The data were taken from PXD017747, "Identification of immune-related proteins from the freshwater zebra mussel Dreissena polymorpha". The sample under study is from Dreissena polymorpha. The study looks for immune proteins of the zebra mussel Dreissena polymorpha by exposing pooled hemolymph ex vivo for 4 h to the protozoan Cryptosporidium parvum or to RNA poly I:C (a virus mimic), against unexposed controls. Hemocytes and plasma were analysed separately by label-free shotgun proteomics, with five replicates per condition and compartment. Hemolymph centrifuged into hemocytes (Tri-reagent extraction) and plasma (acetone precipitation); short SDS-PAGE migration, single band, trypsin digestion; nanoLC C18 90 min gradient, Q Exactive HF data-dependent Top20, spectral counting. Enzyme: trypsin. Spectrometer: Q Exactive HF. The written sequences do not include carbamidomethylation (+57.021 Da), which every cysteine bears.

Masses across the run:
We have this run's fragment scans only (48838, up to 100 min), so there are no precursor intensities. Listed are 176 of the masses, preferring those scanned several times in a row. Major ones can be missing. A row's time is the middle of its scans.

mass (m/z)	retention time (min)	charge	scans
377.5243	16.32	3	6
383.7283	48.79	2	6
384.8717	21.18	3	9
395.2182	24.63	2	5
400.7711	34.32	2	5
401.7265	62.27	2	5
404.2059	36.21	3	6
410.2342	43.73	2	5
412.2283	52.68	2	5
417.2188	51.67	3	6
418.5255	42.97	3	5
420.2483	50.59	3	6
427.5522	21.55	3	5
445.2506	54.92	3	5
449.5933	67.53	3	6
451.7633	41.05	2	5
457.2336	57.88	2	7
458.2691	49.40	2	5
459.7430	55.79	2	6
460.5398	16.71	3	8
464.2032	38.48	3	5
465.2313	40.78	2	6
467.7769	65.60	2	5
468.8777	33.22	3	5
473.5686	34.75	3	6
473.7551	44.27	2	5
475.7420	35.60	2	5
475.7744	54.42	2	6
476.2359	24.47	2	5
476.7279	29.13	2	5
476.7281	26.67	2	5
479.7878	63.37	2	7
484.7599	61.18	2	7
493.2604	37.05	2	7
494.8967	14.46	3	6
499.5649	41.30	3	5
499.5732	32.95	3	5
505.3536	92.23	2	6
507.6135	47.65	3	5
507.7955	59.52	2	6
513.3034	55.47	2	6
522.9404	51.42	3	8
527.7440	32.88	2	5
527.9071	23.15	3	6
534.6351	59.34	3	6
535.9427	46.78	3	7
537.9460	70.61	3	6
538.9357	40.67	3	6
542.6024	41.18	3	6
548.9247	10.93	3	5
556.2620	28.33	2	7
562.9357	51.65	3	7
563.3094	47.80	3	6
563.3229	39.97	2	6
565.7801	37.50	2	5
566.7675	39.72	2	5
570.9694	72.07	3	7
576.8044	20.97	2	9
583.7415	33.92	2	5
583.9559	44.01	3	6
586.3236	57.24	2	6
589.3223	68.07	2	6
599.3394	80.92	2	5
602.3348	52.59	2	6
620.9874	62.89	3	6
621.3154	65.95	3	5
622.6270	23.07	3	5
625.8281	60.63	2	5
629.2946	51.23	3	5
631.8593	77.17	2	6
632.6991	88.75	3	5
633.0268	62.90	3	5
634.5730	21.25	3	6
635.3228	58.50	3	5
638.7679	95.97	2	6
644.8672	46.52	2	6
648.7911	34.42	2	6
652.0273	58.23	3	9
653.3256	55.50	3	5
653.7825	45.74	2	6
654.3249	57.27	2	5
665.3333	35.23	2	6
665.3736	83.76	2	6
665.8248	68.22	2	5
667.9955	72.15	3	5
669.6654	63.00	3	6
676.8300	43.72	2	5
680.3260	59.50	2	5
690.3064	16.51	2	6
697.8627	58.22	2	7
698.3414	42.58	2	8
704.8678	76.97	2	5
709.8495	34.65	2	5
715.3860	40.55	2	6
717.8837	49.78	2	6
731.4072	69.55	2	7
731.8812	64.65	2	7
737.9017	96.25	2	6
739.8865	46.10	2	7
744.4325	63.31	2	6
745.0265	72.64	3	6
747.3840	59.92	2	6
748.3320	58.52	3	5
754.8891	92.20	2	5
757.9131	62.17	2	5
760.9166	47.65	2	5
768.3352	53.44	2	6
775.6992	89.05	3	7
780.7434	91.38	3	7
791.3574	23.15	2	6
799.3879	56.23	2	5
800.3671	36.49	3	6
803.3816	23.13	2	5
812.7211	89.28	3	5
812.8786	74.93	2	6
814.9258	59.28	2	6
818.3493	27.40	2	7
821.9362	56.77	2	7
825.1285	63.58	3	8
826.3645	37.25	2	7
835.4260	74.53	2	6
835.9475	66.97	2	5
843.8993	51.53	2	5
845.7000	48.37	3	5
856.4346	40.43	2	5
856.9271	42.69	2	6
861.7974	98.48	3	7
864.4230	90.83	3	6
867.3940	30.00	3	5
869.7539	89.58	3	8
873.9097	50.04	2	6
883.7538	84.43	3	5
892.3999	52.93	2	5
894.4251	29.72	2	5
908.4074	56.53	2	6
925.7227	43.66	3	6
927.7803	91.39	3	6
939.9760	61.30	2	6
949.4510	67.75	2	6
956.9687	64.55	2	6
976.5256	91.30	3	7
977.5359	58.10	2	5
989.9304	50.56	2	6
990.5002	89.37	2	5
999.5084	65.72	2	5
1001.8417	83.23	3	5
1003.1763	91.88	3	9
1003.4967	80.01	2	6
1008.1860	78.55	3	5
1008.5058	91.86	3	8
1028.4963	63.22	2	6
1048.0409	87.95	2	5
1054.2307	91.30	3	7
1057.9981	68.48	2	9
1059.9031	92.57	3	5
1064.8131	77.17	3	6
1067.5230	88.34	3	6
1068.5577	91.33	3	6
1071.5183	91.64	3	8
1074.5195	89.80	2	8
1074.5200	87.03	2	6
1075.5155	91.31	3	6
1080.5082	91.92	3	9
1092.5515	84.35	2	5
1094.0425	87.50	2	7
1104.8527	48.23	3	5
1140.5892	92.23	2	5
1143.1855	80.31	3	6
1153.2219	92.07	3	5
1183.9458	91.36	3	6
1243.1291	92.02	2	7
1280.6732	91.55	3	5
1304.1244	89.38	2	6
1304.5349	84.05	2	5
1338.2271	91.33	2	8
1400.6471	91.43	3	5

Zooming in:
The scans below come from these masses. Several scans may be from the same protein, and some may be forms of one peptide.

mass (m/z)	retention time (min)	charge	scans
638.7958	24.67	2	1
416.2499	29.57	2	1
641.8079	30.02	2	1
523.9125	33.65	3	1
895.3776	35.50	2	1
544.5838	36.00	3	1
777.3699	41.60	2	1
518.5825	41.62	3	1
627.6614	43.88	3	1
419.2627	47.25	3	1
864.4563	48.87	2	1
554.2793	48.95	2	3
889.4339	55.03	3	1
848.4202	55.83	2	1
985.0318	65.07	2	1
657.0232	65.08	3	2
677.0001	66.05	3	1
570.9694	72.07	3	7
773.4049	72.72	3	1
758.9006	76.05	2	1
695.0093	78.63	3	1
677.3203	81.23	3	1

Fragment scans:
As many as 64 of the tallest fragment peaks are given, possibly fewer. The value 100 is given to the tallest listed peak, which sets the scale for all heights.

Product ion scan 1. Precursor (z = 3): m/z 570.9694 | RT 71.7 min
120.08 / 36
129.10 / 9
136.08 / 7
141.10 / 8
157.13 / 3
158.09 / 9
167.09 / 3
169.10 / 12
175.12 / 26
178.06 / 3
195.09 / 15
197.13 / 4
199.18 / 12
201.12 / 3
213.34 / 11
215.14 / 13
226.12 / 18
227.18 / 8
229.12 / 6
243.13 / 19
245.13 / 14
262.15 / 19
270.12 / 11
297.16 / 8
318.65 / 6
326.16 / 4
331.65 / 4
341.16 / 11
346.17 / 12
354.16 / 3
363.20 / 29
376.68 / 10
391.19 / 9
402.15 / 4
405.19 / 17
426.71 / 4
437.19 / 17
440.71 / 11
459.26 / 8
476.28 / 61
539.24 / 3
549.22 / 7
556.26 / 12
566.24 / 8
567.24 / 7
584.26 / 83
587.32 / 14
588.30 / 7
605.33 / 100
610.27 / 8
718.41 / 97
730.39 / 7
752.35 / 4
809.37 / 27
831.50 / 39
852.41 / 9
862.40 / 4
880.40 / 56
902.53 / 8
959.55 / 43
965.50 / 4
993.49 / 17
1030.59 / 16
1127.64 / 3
Interpretation: none found

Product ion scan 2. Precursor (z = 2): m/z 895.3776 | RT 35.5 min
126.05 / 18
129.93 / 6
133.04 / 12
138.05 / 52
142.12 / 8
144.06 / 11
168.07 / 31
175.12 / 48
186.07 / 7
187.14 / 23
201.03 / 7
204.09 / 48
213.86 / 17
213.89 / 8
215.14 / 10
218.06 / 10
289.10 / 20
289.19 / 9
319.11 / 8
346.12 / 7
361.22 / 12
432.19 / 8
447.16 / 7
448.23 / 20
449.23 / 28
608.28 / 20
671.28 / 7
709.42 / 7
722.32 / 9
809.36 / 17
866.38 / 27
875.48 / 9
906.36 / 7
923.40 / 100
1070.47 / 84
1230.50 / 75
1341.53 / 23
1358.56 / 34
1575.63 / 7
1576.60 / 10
Interpretation: ITGCQCFGGSNSCSVR [99%]
Source protein: Uncharacterized protein (DPMN_085660, A0A9D3YG58)
Assigned peaks:
133.04,imm. C(cam)
175.12,y1
187.14,a2
215.14,b2
218.06,int GC
289.10,int CQ
319.11,int TGC
346.12,int GCQ
361.22,y3
432.19,b4
608.28,y5
671.28,y12-NH3^2
722.32,y6
809.36,y7
866.38,y8
906.36,b8-H2O
923.40,y9
1070.47,y10
1230.50,y11
1341.53,y12-NH3
1358.56,y12
1575.63,y14

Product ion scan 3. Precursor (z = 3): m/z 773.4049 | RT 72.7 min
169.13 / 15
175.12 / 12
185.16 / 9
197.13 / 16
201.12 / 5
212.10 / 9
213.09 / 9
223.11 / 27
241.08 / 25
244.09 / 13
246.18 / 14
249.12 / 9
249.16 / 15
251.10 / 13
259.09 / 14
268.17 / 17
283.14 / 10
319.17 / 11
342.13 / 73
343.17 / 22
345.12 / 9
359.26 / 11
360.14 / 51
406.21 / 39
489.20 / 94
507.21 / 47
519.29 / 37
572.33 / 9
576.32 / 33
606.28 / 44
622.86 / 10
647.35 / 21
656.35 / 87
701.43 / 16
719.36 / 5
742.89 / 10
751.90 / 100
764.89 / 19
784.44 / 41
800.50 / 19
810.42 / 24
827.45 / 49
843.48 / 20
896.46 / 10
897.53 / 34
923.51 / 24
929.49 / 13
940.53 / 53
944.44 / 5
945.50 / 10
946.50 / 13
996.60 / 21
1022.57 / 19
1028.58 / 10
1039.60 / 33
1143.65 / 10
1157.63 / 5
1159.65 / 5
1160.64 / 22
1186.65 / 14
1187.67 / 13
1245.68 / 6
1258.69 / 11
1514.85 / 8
Interpretation: GAM[Oxidation]SVNEVKQTEDIVNEVIVK [90%]
Source protein: Alanine--tRNA ligase (DPMN_169393, A0A9D4DV47)
Assigned peaks:
212.10,b3-CH4SO
246.18,y2
345.12,b4-H2O
359.26,y3
701.43,y6
800.50,y7
1028.58,y9
1157.63,y10
1258.69,y11
1514.85,y13

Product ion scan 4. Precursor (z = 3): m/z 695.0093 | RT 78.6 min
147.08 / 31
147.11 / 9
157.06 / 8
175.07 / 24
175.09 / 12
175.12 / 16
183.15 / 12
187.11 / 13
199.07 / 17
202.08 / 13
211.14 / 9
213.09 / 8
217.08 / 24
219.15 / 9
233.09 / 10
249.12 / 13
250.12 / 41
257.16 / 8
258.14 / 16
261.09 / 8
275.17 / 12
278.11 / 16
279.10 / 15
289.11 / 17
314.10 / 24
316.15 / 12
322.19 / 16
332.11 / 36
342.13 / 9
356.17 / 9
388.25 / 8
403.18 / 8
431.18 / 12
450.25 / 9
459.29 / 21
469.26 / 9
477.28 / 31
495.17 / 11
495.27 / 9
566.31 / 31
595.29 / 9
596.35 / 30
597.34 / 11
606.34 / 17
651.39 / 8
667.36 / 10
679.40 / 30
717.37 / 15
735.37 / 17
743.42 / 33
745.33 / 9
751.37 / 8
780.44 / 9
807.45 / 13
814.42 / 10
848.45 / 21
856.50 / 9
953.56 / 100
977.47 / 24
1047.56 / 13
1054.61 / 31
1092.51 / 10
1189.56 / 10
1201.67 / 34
Interpretation: SSNYDTDVFTPLFHAIQK [99%]
Source protein: Alanine--tRNA ligase (DPMN_169393, A0A9D4DV47)
Assigned peaks:
147.08,a2
147.11,y1
157.06,b2-H2O
175.07,b2
257.16,y2-H2O
258.14,y2-NH3
275.17,y2
289.11,b3
314.10,int DTD-H2O
316.15,int TDV
322.19,int HAI
332.11,int DTD
356.17,int FHA
388.25,y3
431.18,int DTDV
450.25,int HAIQ
459.29,y4
469.26,int LFHA
477.28,y8^2
495.17,int YDTD
495.27,int PLFH
566.31,int PLFHA
596.35,y5
679.40,int PLFHAI
743.42,y6
856.50,y7
953.56,y8
1054.61,y9
1201.67,y10

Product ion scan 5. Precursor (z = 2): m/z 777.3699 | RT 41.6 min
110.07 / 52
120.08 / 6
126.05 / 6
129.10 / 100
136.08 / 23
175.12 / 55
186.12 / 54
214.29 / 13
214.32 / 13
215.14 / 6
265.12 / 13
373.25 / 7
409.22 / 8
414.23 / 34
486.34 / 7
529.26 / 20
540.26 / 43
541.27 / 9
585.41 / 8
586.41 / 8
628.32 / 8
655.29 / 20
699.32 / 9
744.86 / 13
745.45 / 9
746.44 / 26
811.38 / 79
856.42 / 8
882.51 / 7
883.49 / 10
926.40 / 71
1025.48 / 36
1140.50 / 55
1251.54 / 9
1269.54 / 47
Interpretation: VGKEDVDGVDMAYR [99%]
Source protein: Alanine--tRNA ligase (DPMN_169393, A0A9D4DV47)
Assigned peaks:
129.10,a2
136.08,imm. Y
175.12,y1
186.12,int GK
409.22,y3
414.23,b4
529.26,b5
540.26,y4
628.32,b6
655.29,y5
699.32,y12^2
811.38,y7
926.40,y8
1025.48,y9
1140.50,y10
1251.54,y11-H2O
1269.54,y11

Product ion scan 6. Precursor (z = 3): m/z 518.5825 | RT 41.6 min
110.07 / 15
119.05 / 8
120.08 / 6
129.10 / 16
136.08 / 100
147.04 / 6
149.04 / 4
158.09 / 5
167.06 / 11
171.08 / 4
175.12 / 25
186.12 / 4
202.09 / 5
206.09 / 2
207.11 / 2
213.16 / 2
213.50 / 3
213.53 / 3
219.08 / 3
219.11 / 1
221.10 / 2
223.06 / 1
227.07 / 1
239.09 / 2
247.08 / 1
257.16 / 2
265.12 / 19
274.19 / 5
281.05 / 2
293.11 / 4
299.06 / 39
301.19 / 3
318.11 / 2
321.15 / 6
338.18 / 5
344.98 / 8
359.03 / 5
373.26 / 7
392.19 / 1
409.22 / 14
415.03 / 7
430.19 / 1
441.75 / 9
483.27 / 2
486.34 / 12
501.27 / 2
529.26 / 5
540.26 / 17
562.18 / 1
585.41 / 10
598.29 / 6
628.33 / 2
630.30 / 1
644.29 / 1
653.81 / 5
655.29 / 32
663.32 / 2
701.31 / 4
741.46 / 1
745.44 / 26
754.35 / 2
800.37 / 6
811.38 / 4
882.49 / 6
Same neutral mass as scan 5, at another charge and at about the same time. The peaks in common include that scan's b5, b6, y1, y3, y4, y5 and y7.
Interpretation: VGKEDVDGVDMAYR [99%]
Source protein: Alanine--tRNA ligase (DPMN_169393, A0A9D4DV47)
Assigned peaks:
129.10,a2
136.08,imm. Y
158.09,y1-NH3
175.12,y1
186.12,int GK
219.08,int DM-CO
247.08,int DM
318.11,int DMA
321.15,y2-NH3
338.18,y2
392.19,y3-NH3
409.22,y3
501.27,a5
529.26,b5
540.26,y4
628.33,b6
655.29,y5
754.35,y6
800.37,b8
811.38,y7

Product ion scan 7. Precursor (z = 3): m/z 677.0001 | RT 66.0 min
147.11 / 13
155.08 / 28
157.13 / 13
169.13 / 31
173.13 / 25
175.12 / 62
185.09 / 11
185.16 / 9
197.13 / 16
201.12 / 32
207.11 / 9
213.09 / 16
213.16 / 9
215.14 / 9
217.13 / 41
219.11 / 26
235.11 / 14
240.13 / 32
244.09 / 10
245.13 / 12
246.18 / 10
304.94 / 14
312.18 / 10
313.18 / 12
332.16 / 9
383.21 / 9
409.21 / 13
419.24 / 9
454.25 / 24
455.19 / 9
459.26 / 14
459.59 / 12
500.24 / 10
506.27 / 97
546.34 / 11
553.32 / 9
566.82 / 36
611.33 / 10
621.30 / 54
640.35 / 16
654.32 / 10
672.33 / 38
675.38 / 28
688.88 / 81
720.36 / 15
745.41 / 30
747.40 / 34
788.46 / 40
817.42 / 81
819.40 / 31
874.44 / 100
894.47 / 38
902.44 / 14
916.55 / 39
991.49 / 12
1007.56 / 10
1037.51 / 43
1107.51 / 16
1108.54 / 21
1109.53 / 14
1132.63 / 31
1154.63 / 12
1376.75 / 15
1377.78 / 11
Interpretation: KDNAATAFTAYGPVDSPFR as its M+1 isotope [99%]
Source protein: C1q domain-containing protein (DPMN_138167, A0A9D4G6T6)
Assigned peaks:
175.12,y1
245.13,y4-NH3^2
332.16,int SPF
409.21,y7^2
419.24,y3
500.24,b5
506.27,y4
621.30,y5
654.32,b7-H2O
672.33,b7
720.36,y6
817.42,y7
819.40,b8
874.44,y8
902.44,b9-H2O
991.49,b10
1037.51,y9
1108.54,y10

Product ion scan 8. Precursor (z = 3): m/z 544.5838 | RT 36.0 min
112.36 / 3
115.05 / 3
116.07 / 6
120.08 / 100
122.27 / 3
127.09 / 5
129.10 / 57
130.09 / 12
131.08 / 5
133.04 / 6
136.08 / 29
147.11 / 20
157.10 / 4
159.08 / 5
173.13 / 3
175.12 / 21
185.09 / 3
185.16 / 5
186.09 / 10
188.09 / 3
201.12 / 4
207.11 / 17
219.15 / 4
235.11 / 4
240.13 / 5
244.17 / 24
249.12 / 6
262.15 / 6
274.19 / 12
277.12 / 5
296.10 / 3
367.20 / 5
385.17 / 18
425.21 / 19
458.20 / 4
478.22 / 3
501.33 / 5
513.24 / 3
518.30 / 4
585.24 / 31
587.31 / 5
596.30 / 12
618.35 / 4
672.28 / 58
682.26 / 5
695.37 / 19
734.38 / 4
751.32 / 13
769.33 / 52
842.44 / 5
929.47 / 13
Interpretation: FEKLSEEPSCYSR [99%]
Source protein: Uncharacterized protein (DPMN_027815, A0A9D4LVZ1)
Assigned peaks:
120.08,imm. F
133.04,imm. C(cam)
136.08,imm. Y
157.10,int PS-CO
173.13,int LS-CO
175.12,y1
185.09,int PS
201.12,int LS
249.12,a2
262.15,y2
277.12,b2
385.17,y6^2
425.21,y3
518.30,b4
585.24,y4
672.28,y5
734.38,b6
751.32,y6-H2O
769.33,y6

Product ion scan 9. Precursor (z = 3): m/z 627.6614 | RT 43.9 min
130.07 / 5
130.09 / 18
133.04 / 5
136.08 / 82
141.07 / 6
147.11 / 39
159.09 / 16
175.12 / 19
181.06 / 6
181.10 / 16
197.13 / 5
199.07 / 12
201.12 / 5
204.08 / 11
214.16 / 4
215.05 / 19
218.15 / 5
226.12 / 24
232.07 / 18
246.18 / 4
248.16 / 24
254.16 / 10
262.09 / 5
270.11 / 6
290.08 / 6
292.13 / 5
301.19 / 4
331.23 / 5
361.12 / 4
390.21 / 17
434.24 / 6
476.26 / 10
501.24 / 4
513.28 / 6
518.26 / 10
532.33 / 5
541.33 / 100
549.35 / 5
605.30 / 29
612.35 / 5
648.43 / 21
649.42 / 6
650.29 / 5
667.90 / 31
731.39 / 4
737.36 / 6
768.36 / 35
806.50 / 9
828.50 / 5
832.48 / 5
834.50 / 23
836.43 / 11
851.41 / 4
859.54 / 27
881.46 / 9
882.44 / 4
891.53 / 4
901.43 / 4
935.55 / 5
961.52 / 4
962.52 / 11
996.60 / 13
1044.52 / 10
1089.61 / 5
Interpretation: ACEADPQIHPLKQFVK [99%]
Source protein: Adenosine deaminase (DPMN_046898, A0A9D4HYM2)
Assigned peaks:
130.09,y1-NH3
133.04,imm. C(cam)
147.11,y1
197.13,y3^2
204.08,a2
232.07,b2
246.18,y2
361.12,b3
476.26,int PQIH
667.90,y11^2
859.54,y7
996.60,y8
Probable second peptide in the scan: KNDHELVYLYSQGTGR (3+), giving y1 175.12, y4 390.21, y5 518.26, y6 605.30, b6 737.36, y7 768.36, b7 836.43

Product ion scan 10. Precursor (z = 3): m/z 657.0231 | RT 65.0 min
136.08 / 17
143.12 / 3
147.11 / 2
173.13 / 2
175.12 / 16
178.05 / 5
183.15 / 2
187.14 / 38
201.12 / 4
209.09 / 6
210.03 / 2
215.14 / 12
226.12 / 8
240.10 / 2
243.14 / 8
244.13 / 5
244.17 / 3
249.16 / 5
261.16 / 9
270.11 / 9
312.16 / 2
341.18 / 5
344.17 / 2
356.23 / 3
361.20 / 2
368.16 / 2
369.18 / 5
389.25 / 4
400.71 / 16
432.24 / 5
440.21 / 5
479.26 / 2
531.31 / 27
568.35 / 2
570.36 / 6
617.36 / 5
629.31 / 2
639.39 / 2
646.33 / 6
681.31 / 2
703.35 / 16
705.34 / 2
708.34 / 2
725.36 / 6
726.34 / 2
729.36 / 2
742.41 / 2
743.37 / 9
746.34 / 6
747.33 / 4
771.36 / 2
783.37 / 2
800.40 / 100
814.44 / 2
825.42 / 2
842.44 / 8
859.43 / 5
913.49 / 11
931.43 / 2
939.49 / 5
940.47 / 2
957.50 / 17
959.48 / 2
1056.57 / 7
Interpretation: TINKLGDTNVLPGDVAWR [99%]
Source protein: Alanine--tRNA ligase (DPMN_169393, A0A9D4DV47)
Assigned peaks:
175.12,y1
187.14,a2
215.14,b2
243.14,int NK
270.11,int PGD
312.16,b3-NH3
344.17,y2-NH3
356.23,int INK
361.20,y2
369.18,int PGDV
400.71,y7^2
432.24,y3
440.21,int PGDVA
479.26,b9^2
531.31,y4
570.36,b5
646.33,y5
703.35,y6
742.41,b7
783.37,y7-NH3
800.40,y7
913.49,y8
939.49,b9-H2O
940.47,b9-NH3
957.50,b9
1056.57,b10

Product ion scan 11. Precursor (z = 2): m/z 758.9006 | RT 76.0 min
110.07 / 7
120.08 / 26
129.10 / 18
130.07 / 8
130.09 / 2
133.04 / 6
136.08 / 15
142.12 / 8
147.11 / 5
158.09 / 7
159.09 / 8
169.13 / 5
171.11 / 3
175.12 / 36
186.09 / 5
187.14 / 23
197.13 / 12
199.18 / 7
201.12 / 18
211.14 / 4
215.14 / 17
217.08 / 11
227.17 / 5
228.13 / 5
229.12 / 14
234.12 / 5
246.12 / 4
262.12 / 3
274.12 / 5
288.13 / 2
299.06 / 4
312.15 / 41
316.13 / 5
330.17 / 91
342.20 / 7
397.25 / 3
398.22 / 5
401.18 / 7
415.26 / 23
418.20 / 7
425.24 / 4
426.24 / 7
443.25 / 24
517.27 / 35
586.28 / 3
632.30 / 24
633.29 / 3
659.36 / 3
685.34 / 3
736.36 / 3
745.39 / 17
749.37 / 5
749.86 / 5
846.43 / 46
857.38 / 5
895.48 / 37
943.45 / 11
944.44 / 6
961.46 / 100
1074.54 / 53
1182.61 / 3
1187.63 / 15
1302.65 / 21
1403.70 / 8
Interpretation: ITDLIDTLDVNER [90%]
Source protein: C1q domain-containing protein (DPMN_138167, A0A9D4G6T6)
Assigned peaks:
158.09,y1-NH3
175.12,y1
187.14,a2
197.13,b2-H2O
199.18,int LI-CO
201.12,int DL-CO
215.14,b2
217.08,int TD
227.17,int LI
229.12,int DL
312.15,b3-H2O
330.17,b3
342.20,int DLI
401.18,y3-NH3
415.26,a4
418.20,y3
425.24,b4-H2O
443.25,b4
517.27,y4
632.30,y5
745.39,y6
846.43,y7
943.45,y8-H2O
961.46,y8
1074.54,y9
1187.63,y10
1302.65,y11
1403.70,y12

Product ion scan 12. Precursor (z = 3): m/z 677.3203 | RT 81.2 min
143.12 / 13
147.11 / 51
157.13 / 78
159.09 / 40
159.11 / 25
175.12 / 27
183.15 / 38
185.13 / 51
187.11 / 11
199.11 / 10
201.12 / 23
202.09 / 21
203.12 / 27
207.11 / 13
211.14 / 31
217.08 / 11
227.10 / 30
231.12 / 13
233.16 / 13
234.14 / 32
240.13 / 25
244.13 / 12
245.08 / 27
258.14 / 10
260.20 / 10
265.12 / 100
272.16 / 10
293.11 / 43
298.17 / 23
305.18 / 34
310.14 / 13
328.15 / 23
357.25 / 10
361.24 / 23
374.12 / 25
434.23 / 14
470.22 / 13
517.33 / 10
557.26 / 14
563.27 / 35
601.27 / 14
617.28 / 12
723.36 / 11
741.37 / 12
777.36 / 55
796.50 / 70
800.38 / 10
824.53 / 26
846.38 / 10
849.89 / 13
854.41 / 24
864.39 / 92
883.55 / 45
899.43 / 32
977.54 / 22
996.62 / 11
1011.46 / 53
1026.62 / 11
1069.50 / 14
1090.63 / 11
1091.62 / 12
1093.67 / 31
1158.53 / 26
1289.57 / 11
Interpretation: ALSPETAAMFFSVDEEASK [99%]
Source protein: Alanine--tRNA ligase (DPMN_169393, A0A9D4DV47)
Assigned peaks:
147.11,y1
157.13,a2
185.13,b2
234.14,y2
244.13,int TAA
272.16,b3
298.17,int LSP
305.18,y3
310.14,int PET-H2O
328.15,int PET
374.12,int DEE
434.23,y4
470.22,int PETAA
563.27,y5
723.36,b8-H2O
741.37,b8
777.36,y7
846.38,y8-H2O
854.41,b9-H2O
864.39,y8
1011.46,y9
1158.53,y10
1289.57,y11

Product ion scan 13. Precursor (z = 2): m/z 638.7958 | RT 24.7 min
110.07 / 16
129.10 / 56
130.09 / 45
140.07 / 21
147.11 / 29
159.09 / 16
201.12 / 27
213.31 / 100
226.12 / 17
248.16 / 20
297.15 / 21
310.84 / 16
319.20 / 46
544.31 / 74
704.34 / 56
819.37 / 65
Interpretation: QTDIDCPQATK [99%]
Source protein: Uncharacterized protein (DPMN_017533, A0A9D4S6G5)
Assigned peaks:
129.10,y1-H2O
130.09,y1-NH3
147.11,y1
226.12,int PQ
248.16,y2
297.15,int PQA
319.20,y3
544.31,y5
704.34,y6
819.37,y7

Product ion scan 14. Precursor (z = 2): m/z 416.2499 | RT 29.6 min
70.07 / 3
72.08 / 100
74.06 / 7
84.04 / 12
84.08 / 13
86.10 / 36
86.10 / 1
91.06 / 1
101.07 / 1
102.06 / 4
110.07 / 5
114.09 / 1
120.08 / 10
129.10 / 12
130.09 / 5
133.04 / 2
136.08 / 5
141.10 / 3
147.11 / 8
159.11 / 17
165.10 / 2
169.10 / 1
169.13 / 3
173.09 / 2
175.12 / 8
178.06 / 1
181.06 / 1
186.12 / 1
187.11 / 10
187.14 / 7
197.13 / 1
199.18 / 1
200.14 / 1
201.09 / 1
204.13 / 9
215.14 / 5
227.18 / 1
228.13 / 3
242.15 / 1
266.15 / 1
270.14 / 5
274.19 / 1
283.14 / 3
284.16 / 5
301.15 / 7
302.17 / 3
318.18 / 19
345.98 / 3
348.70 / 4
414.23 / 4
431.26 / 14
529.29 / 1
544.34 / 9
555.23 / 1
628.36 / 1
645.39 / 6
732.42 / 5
Interpretation: VSTLINGK [99%]
Source protein: Alanine--tRNA ligase (DPMN_169393, A0A9D4DV47)
Assigned peaks:
72.08,imm. V
74.06,imm. T
84.08,imm. K-NH3
86.10,imm. L/I
129.10,y1-H2O
130.09,y1-NH3
147.11,y1
159.11,a2
169.10,b2-H2O
186.12,y2-H2O
187.11,b2
187.14,int TL-CO
197.13,int TL-H2O
199.18,int LI-CO
200.14,int IN-CO
204.13,y2
215.14,int TL
227.18,int LI
228.13,int IN
270.14,b3-H2O
284.16,int STL-H2O
301.15,y3-NH3
302.17,int STL
318.18,y3
414.23,y4-NH3
431.26,y4
544.34,y5
628.36,b6
645.39,y6
732.42,y7

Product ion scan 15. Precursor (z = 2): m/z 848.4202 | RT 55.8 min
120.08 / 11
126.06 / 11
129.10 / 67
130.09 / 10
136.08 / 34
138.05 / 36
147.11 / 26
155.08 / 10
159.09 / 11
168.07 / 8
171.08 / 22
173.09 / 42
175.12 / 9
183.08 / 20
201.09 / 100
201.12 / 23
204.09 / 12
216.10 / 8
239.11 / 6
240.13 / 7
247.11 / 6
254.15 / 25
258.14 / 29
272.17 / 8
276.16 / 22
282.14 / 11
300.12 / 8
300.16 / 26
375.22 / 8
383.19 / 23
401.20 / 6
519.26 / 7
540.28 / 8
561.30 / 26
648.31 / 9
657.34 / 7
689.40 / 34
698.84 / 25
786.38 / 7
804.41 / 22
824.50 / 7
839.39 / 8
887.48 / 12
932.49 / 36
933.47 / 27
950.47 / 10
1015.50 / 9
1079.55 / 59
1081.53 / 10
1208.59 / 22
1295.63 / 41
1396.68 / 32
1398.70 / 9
Interpretation: EAVTSEFGADKWVEK [90%]
Source protein: Alanine--tRNA ligase (DPMN_169393, A0A9D4DV47)
Assigned peaks:
120.08,imm. F
129.10,y1-H2O
130.09,y1-NH3
147.11,y1
159.09,imm. W
173.09,a2
183.08,b2-H2O
201.09,b2
201.12,int VT
258.14,y2-H2O
276.16,y2
282.14,b3-H2O
300.16,b3
375.22,y3
383.19,b4-H2O
540.28,y9^2
561.30,y4
689.40,y5
698.84,y12^2
932.49,y8
1079.55,y9
1208.59,y10
1295.63,y11
1396.68,y12

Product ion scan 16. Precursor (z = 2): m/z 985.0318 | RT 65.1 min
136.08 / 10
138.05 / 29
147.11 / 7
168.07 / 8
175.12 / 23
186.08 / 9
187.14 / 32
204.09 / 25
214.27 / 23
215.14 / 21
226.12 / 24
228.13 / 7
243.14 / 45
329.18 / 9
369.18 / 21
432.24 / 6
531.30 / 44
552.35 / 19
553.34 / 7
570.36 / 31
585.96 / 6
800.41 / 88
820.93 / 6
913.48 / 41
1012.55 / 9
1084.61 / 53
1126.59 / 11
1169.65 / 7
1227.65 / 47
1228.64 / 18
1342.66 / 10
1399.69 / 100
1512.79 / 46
Same neutral mass as scan 10, in a different charge state and at about the same time. Recurring here: scan 10's b2, b5, y1, y3, y4, y7 and y8.
Interpretation: TINKLGDTNVLPGDVAWR [99%]
Source protein: Alanine--tRNA ligase (DPMN_169393, A0A9D4DV47)
Assigned peaks:
175.12,y1
187.14,a2
215.14,b2
228.13,int IN
243.14,int NK
329.18,b3
432.24,y3
531.30,y4
552.35,b5-H2O
553.34,b5-NH3
570.36,b5
800.41,y7
820.93,y15^2
913.48,y8
1012.55,y9
1126.59,y10
1169.65,b11
1227.65,y11
1342.66,y12
1399.69,y13
1512.79,y14

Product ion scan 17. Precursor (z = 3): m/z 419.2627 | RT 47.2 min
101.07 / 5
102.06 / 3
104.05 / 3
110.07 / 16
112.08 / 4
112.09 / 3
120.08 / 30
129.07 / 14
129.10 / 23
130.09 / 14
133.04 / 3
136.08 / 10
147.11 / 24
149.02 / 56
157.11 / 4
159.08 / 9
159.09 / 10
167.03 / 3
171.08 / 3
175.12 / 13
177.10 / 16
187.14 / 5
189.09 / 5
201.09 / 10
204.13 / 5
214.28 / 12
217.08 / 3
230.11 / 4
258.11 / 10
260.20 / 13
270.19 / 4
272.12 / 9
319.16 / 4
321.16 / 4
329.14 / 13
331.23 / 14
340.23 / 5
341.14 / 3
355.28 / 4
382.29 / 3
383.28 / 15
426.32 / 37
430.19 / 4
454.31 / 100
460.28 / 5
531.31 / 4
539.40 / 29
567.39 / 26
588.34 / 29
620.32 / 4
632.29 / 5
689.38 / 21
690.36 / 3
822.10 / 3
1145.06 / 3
Interpretation: RIIAITGAEALK [99%]
Source protein: Alanine--tRNA ligase (DPMN_169393, A0A9D4DV47)
Assigned peaks:
101.07,int GA-CO
102.06,imm. E
112.09,imm. R-NH3
129.07,int GA
129.10,y1-H2O
130.09,y1-NH3
147.11,y1
159.08,int TG
201.09,int AE
230.11,int TGA
258.11,int GAE
260.20,y2
270.19,b2
272.12,int AEA
329.14,int GAEA
331.23,y3
355.28,a3
383.28,b3
426.32,a4
454.31,b4
460.28,y4
531.31,y5
539.40,a5
567.39,b5
588.34,y6
689.38,y7

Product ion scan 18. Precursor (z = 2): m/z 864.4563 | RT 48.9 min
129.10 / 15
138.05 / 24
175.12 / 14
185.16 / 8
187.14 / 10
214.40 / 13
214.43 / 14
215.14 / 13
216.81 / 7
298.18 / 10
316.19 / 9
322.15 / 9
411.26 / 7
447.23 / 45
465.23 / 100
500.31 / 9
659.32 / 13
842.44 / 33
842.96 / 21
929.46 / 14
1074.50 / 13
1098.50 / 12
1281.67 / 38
Interpretation: TLTIALADGGRPDNTGR [90%]
Source protein: Alanine--tRNA ligase (DPMN_169393, A0A9D4DV47)
Assigned peaks:
175.12,y1
187.14,a2
215.14,b2
298.18,b3-H2O
316.19,b3
411.26,b4-H2O
447.23,y4
465.23,y9^2
500.31,b5
659.32,y6
929.46,y9
1098.50,y11-NH3
1281.67,b13

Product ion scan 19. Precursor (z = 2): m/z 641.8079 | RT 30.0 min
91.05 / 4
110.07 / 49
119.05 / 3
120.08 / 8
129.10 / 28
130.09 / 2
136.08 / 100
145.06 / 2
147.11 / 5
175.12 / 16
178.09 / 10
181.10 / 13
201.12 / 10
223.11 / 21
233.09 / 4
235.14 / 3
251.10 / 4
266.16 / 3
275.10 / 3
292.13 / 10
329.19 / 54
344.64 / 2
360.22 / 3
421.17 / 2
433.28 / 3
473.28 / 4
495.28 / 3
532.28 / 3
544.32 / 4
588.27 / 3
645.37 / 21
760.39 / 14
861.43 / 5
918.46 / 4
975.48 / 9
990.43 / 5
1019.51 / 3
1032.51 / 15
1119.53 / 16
Interpretation: YSGGGTDTANALR [99%]
Source protein: VWFA domain-containing protein (DPMN_063639, A0A9D4CBY1)
Assigned peaks:
136.08,imm. Y
145.06,int SG
175.12,y1
223.11,a2
233.09,b2-H2O
251.10,b2
473.28,y4
544.32,y5
645.37,y6
760.39,y7
861.43,y8
918.46,y9
975.48,y10
1032.51,y11
1119.53,y12

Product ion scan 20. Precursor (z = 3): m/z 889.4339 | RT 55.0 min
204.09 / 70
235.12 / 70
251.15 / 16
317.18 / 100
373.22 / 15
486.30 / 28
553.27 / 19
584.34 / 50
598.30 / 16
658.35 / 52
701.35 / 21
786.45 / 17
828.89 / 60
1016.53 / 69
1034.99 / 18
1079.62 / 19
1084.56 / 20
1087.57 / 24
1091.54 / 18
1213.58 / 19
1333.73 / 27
Interpretation: YSPHLFANTVDNGYATEKGDLTPR [90%]
Source protein: Adenosine deaminase (DPMN_046898, A0A9D4HYM2)
Assigned peaks:
373.22,y3
486.30,y4
598.30,b5
658.35,y6
786.45,y7
1016.53,y9
1034.99,y19^2
1087.57,y10
1091.54,y20^2

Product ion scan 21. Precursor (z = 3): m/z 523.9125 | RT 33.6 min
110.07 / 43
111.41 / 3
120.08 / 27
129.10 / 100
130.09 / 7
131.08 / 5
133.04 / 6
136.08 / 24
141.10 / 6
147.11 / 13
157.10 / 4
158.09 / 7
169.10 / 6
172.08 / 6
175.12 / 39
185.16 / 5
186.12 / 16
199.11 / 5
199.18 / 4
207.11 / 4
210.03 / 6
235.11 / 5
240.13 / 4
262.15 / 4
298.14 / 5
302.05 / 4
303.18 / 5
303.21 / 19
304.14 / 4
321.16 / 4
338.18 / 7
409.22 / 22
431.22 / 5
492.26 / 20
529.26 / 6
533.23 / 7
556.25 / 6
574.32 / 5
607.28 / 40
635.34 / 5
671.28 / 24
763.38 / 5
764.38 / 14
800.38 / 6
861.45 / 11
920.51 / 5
Compared with scan 6, the neutral mass is about 15.99 Da heavier. Shared peaks include that scan's b5, b8, y1, y2 and y3. Moved by the same mass: scan 6's y4 to 556.25, y5 to 671.28.
Interpretation: VGKEDVDGVDM[Oxidation]AYR [99%]
Source protein: Alanine--tRNA ligase (DPMN_169393, A0A9D4DV47)
Assigned peaks:
129.10,a2
136.08,imm. Y
157.10,b2
158.09,y1-NH3
175.12,y1
186.12,int GK
199.11,b4-NH3^2
207.11,int AY-CO
235.11,int AY
321.16,y2-NH3
338.18,y2
409.22,y3
492.26,y4-CH4SO
529.26,b5
556.25,y4
607.28,y5-CH4SO
671.28,y5
763.38,y7-CH4SO
800.38,b8

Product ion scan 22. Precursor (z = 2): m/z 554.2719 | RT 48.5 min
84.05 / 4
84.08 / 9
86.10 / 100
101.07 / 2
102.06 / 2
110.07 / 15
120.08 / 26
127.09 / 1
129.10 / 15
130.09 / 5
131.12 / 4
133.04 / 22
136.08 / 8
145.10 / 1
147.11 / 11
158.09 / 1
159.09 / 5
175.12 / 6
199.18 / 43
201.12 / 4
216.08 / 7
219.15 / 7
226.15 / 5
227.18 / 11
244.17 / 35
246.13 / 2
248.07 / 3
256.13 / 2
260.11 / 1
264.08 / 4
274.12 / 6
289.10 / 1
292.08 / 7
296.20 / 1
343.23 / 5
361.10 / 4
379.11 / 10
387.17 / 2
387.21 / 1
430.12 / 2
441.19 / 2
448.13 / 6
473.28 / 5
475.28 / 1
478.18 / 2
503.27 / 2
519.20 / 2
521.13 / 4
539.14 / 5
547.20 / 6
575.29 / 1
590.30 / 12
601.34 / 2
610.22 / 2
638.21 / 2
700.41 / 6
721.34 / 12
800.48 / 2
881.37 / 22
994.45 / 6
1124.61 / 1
Interpretation: ILCMSCVPK [99%]
Source protein: Alanine--tRNA ligase (DPMN_169393, A0A9D4DV47)
Assigned peaks:
84.08,imm. K-NH3
86.10,imm. L/I
129.10,y1-H2O
130.09,y1-NH3
133.04,imm. C(cam)
147.11,y1
199.18,a2
226.15,y2-H2O
227.18,b2
244.17,y2
246.13,int LC-CO
248.07,int SC
260.11,int CV
264.08,int CM-CO
274.12,int LC
292.08,int CM
343.23,y3
361.10,int CMS-H2O
379.11,int CMS
441.19,y7^2
478.18,int MSCV
503.27,y4
539.14,int CMSC
590.30,y5
721.34,y6
881.37,y7
994.45,y8

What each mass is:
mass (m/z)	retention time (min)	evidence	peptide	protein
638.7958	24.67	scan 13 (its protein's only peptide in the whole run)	QTDIDCPQATK	Uncharacterized protein (A0A9D4S6G5) (rests on one peptide)
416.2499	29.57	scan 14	VSTLINGK	Alanine--tRNA ligase (A0A9D4DV47)
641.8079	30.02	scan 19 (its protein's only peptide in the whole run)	YSGGGTDTANALR	VWFA domain-containing protein (A0A9D4CBY1) (rests on one peptide)
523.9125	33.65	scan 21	VGKEDVDGVDM[Oxidation]AYR	Alanine--tRNA ligase (A0A9D4DV47)
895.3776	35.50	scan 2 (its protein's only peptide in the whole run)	ITGCQCFGGSNSCSVR	Uncharacterized protein (A0A9D3YG58) (rests on one peptide)
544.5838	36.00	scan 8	FEKLSEEPSCYSR	Uncharacterized protein (A0A9D4LVZ1)
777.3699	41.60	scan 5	VGKEDVDGVDMAYR	Alanine--tRNA ligase (A0A9D4DV47)
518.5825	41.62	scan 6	VGKEDVDGVDMAYR	Alanine--tRNA ligase (A0A9D4DV47)
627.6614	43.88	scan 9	ACEADPQIHPLKQFVK	Adenosine deaminase (A0A9D4HYM2)
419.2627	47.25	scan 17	RIIAITGAEALK	Alanine--tRNA ligase (A0A9D4DV47)
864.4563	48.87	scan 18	TLTIALADGGRPDNTGR	Alanine--tRNA ligase (A0A9D4DV47)
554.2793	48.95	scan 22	ILCMSCVPK	Alanine--tRNA ligase (A0A9D4DV47)
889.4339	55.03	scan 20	YSPHLFANTVDNGYATEKGDLTPR	Adenosine deaminase (A0A9D4HYM2)
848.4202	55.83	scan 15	EAVTSEFGADKWVEK	Alanine--tRNA ligase (A0A9D4DV47)
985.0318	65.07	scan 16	TINKLGDTNVLPGDVAWR	Alanine--tRNA ligase (A0A9D4DV47)
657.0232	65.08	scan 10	TINKLGDTNVLPGDVAWR	Alanine--tRNA ligase (A0A9D4DV47)
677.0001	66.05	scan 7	KDNAATAFTAYGPVDSPFR as its M+1 isotope	C1q domain-containing protein (A0A9D4G6T6)
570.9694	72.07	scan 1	not assigned	-
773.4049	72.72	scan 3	GAM[Oxidation]SVNEVKQTEDIVNEVIVK	Alanine--tRNA ligase (A0A9D4DV47)
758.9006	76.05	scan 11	ITDLIDTLDVNER	C1q domain-containing protein (A0A9D4G6T6)
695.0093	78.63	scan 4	SSNYDTDVFTPLFHAIQK	Alanine--tRNA ligase (A0A9D4DV47)
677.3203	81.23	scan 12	ALSPETAAMFFSVDEEASK	Alanine--tRNA ligase (A0A9D4DV47)

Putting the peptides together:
- Scans 3, 4, 5, 6, 10, 12, 14, 15, 16, 17, 18, 21 and 22: 10 peptides of Alanine--tRNA ligase (DPMN_169393, A0A9D4DV47). These scans cover residues 95-112, 123-136, 144-160, 236-253, 479-499, 588-599 and 721-771 of its 805 residues.
- Scans 7 and 11: 2 peptides of C1q domain-containing protein (DPMN_138167, A0A9D4G6T6). These scans cover residues 55-67 and 136-154 of its 273 residues.
- Scans 9 and 20: 2 peptides of Adenosine deaminase (DPMN_046898, A0A9D4HYM2). These scans cover residues 116-139 and 284-299 of its 367 residues.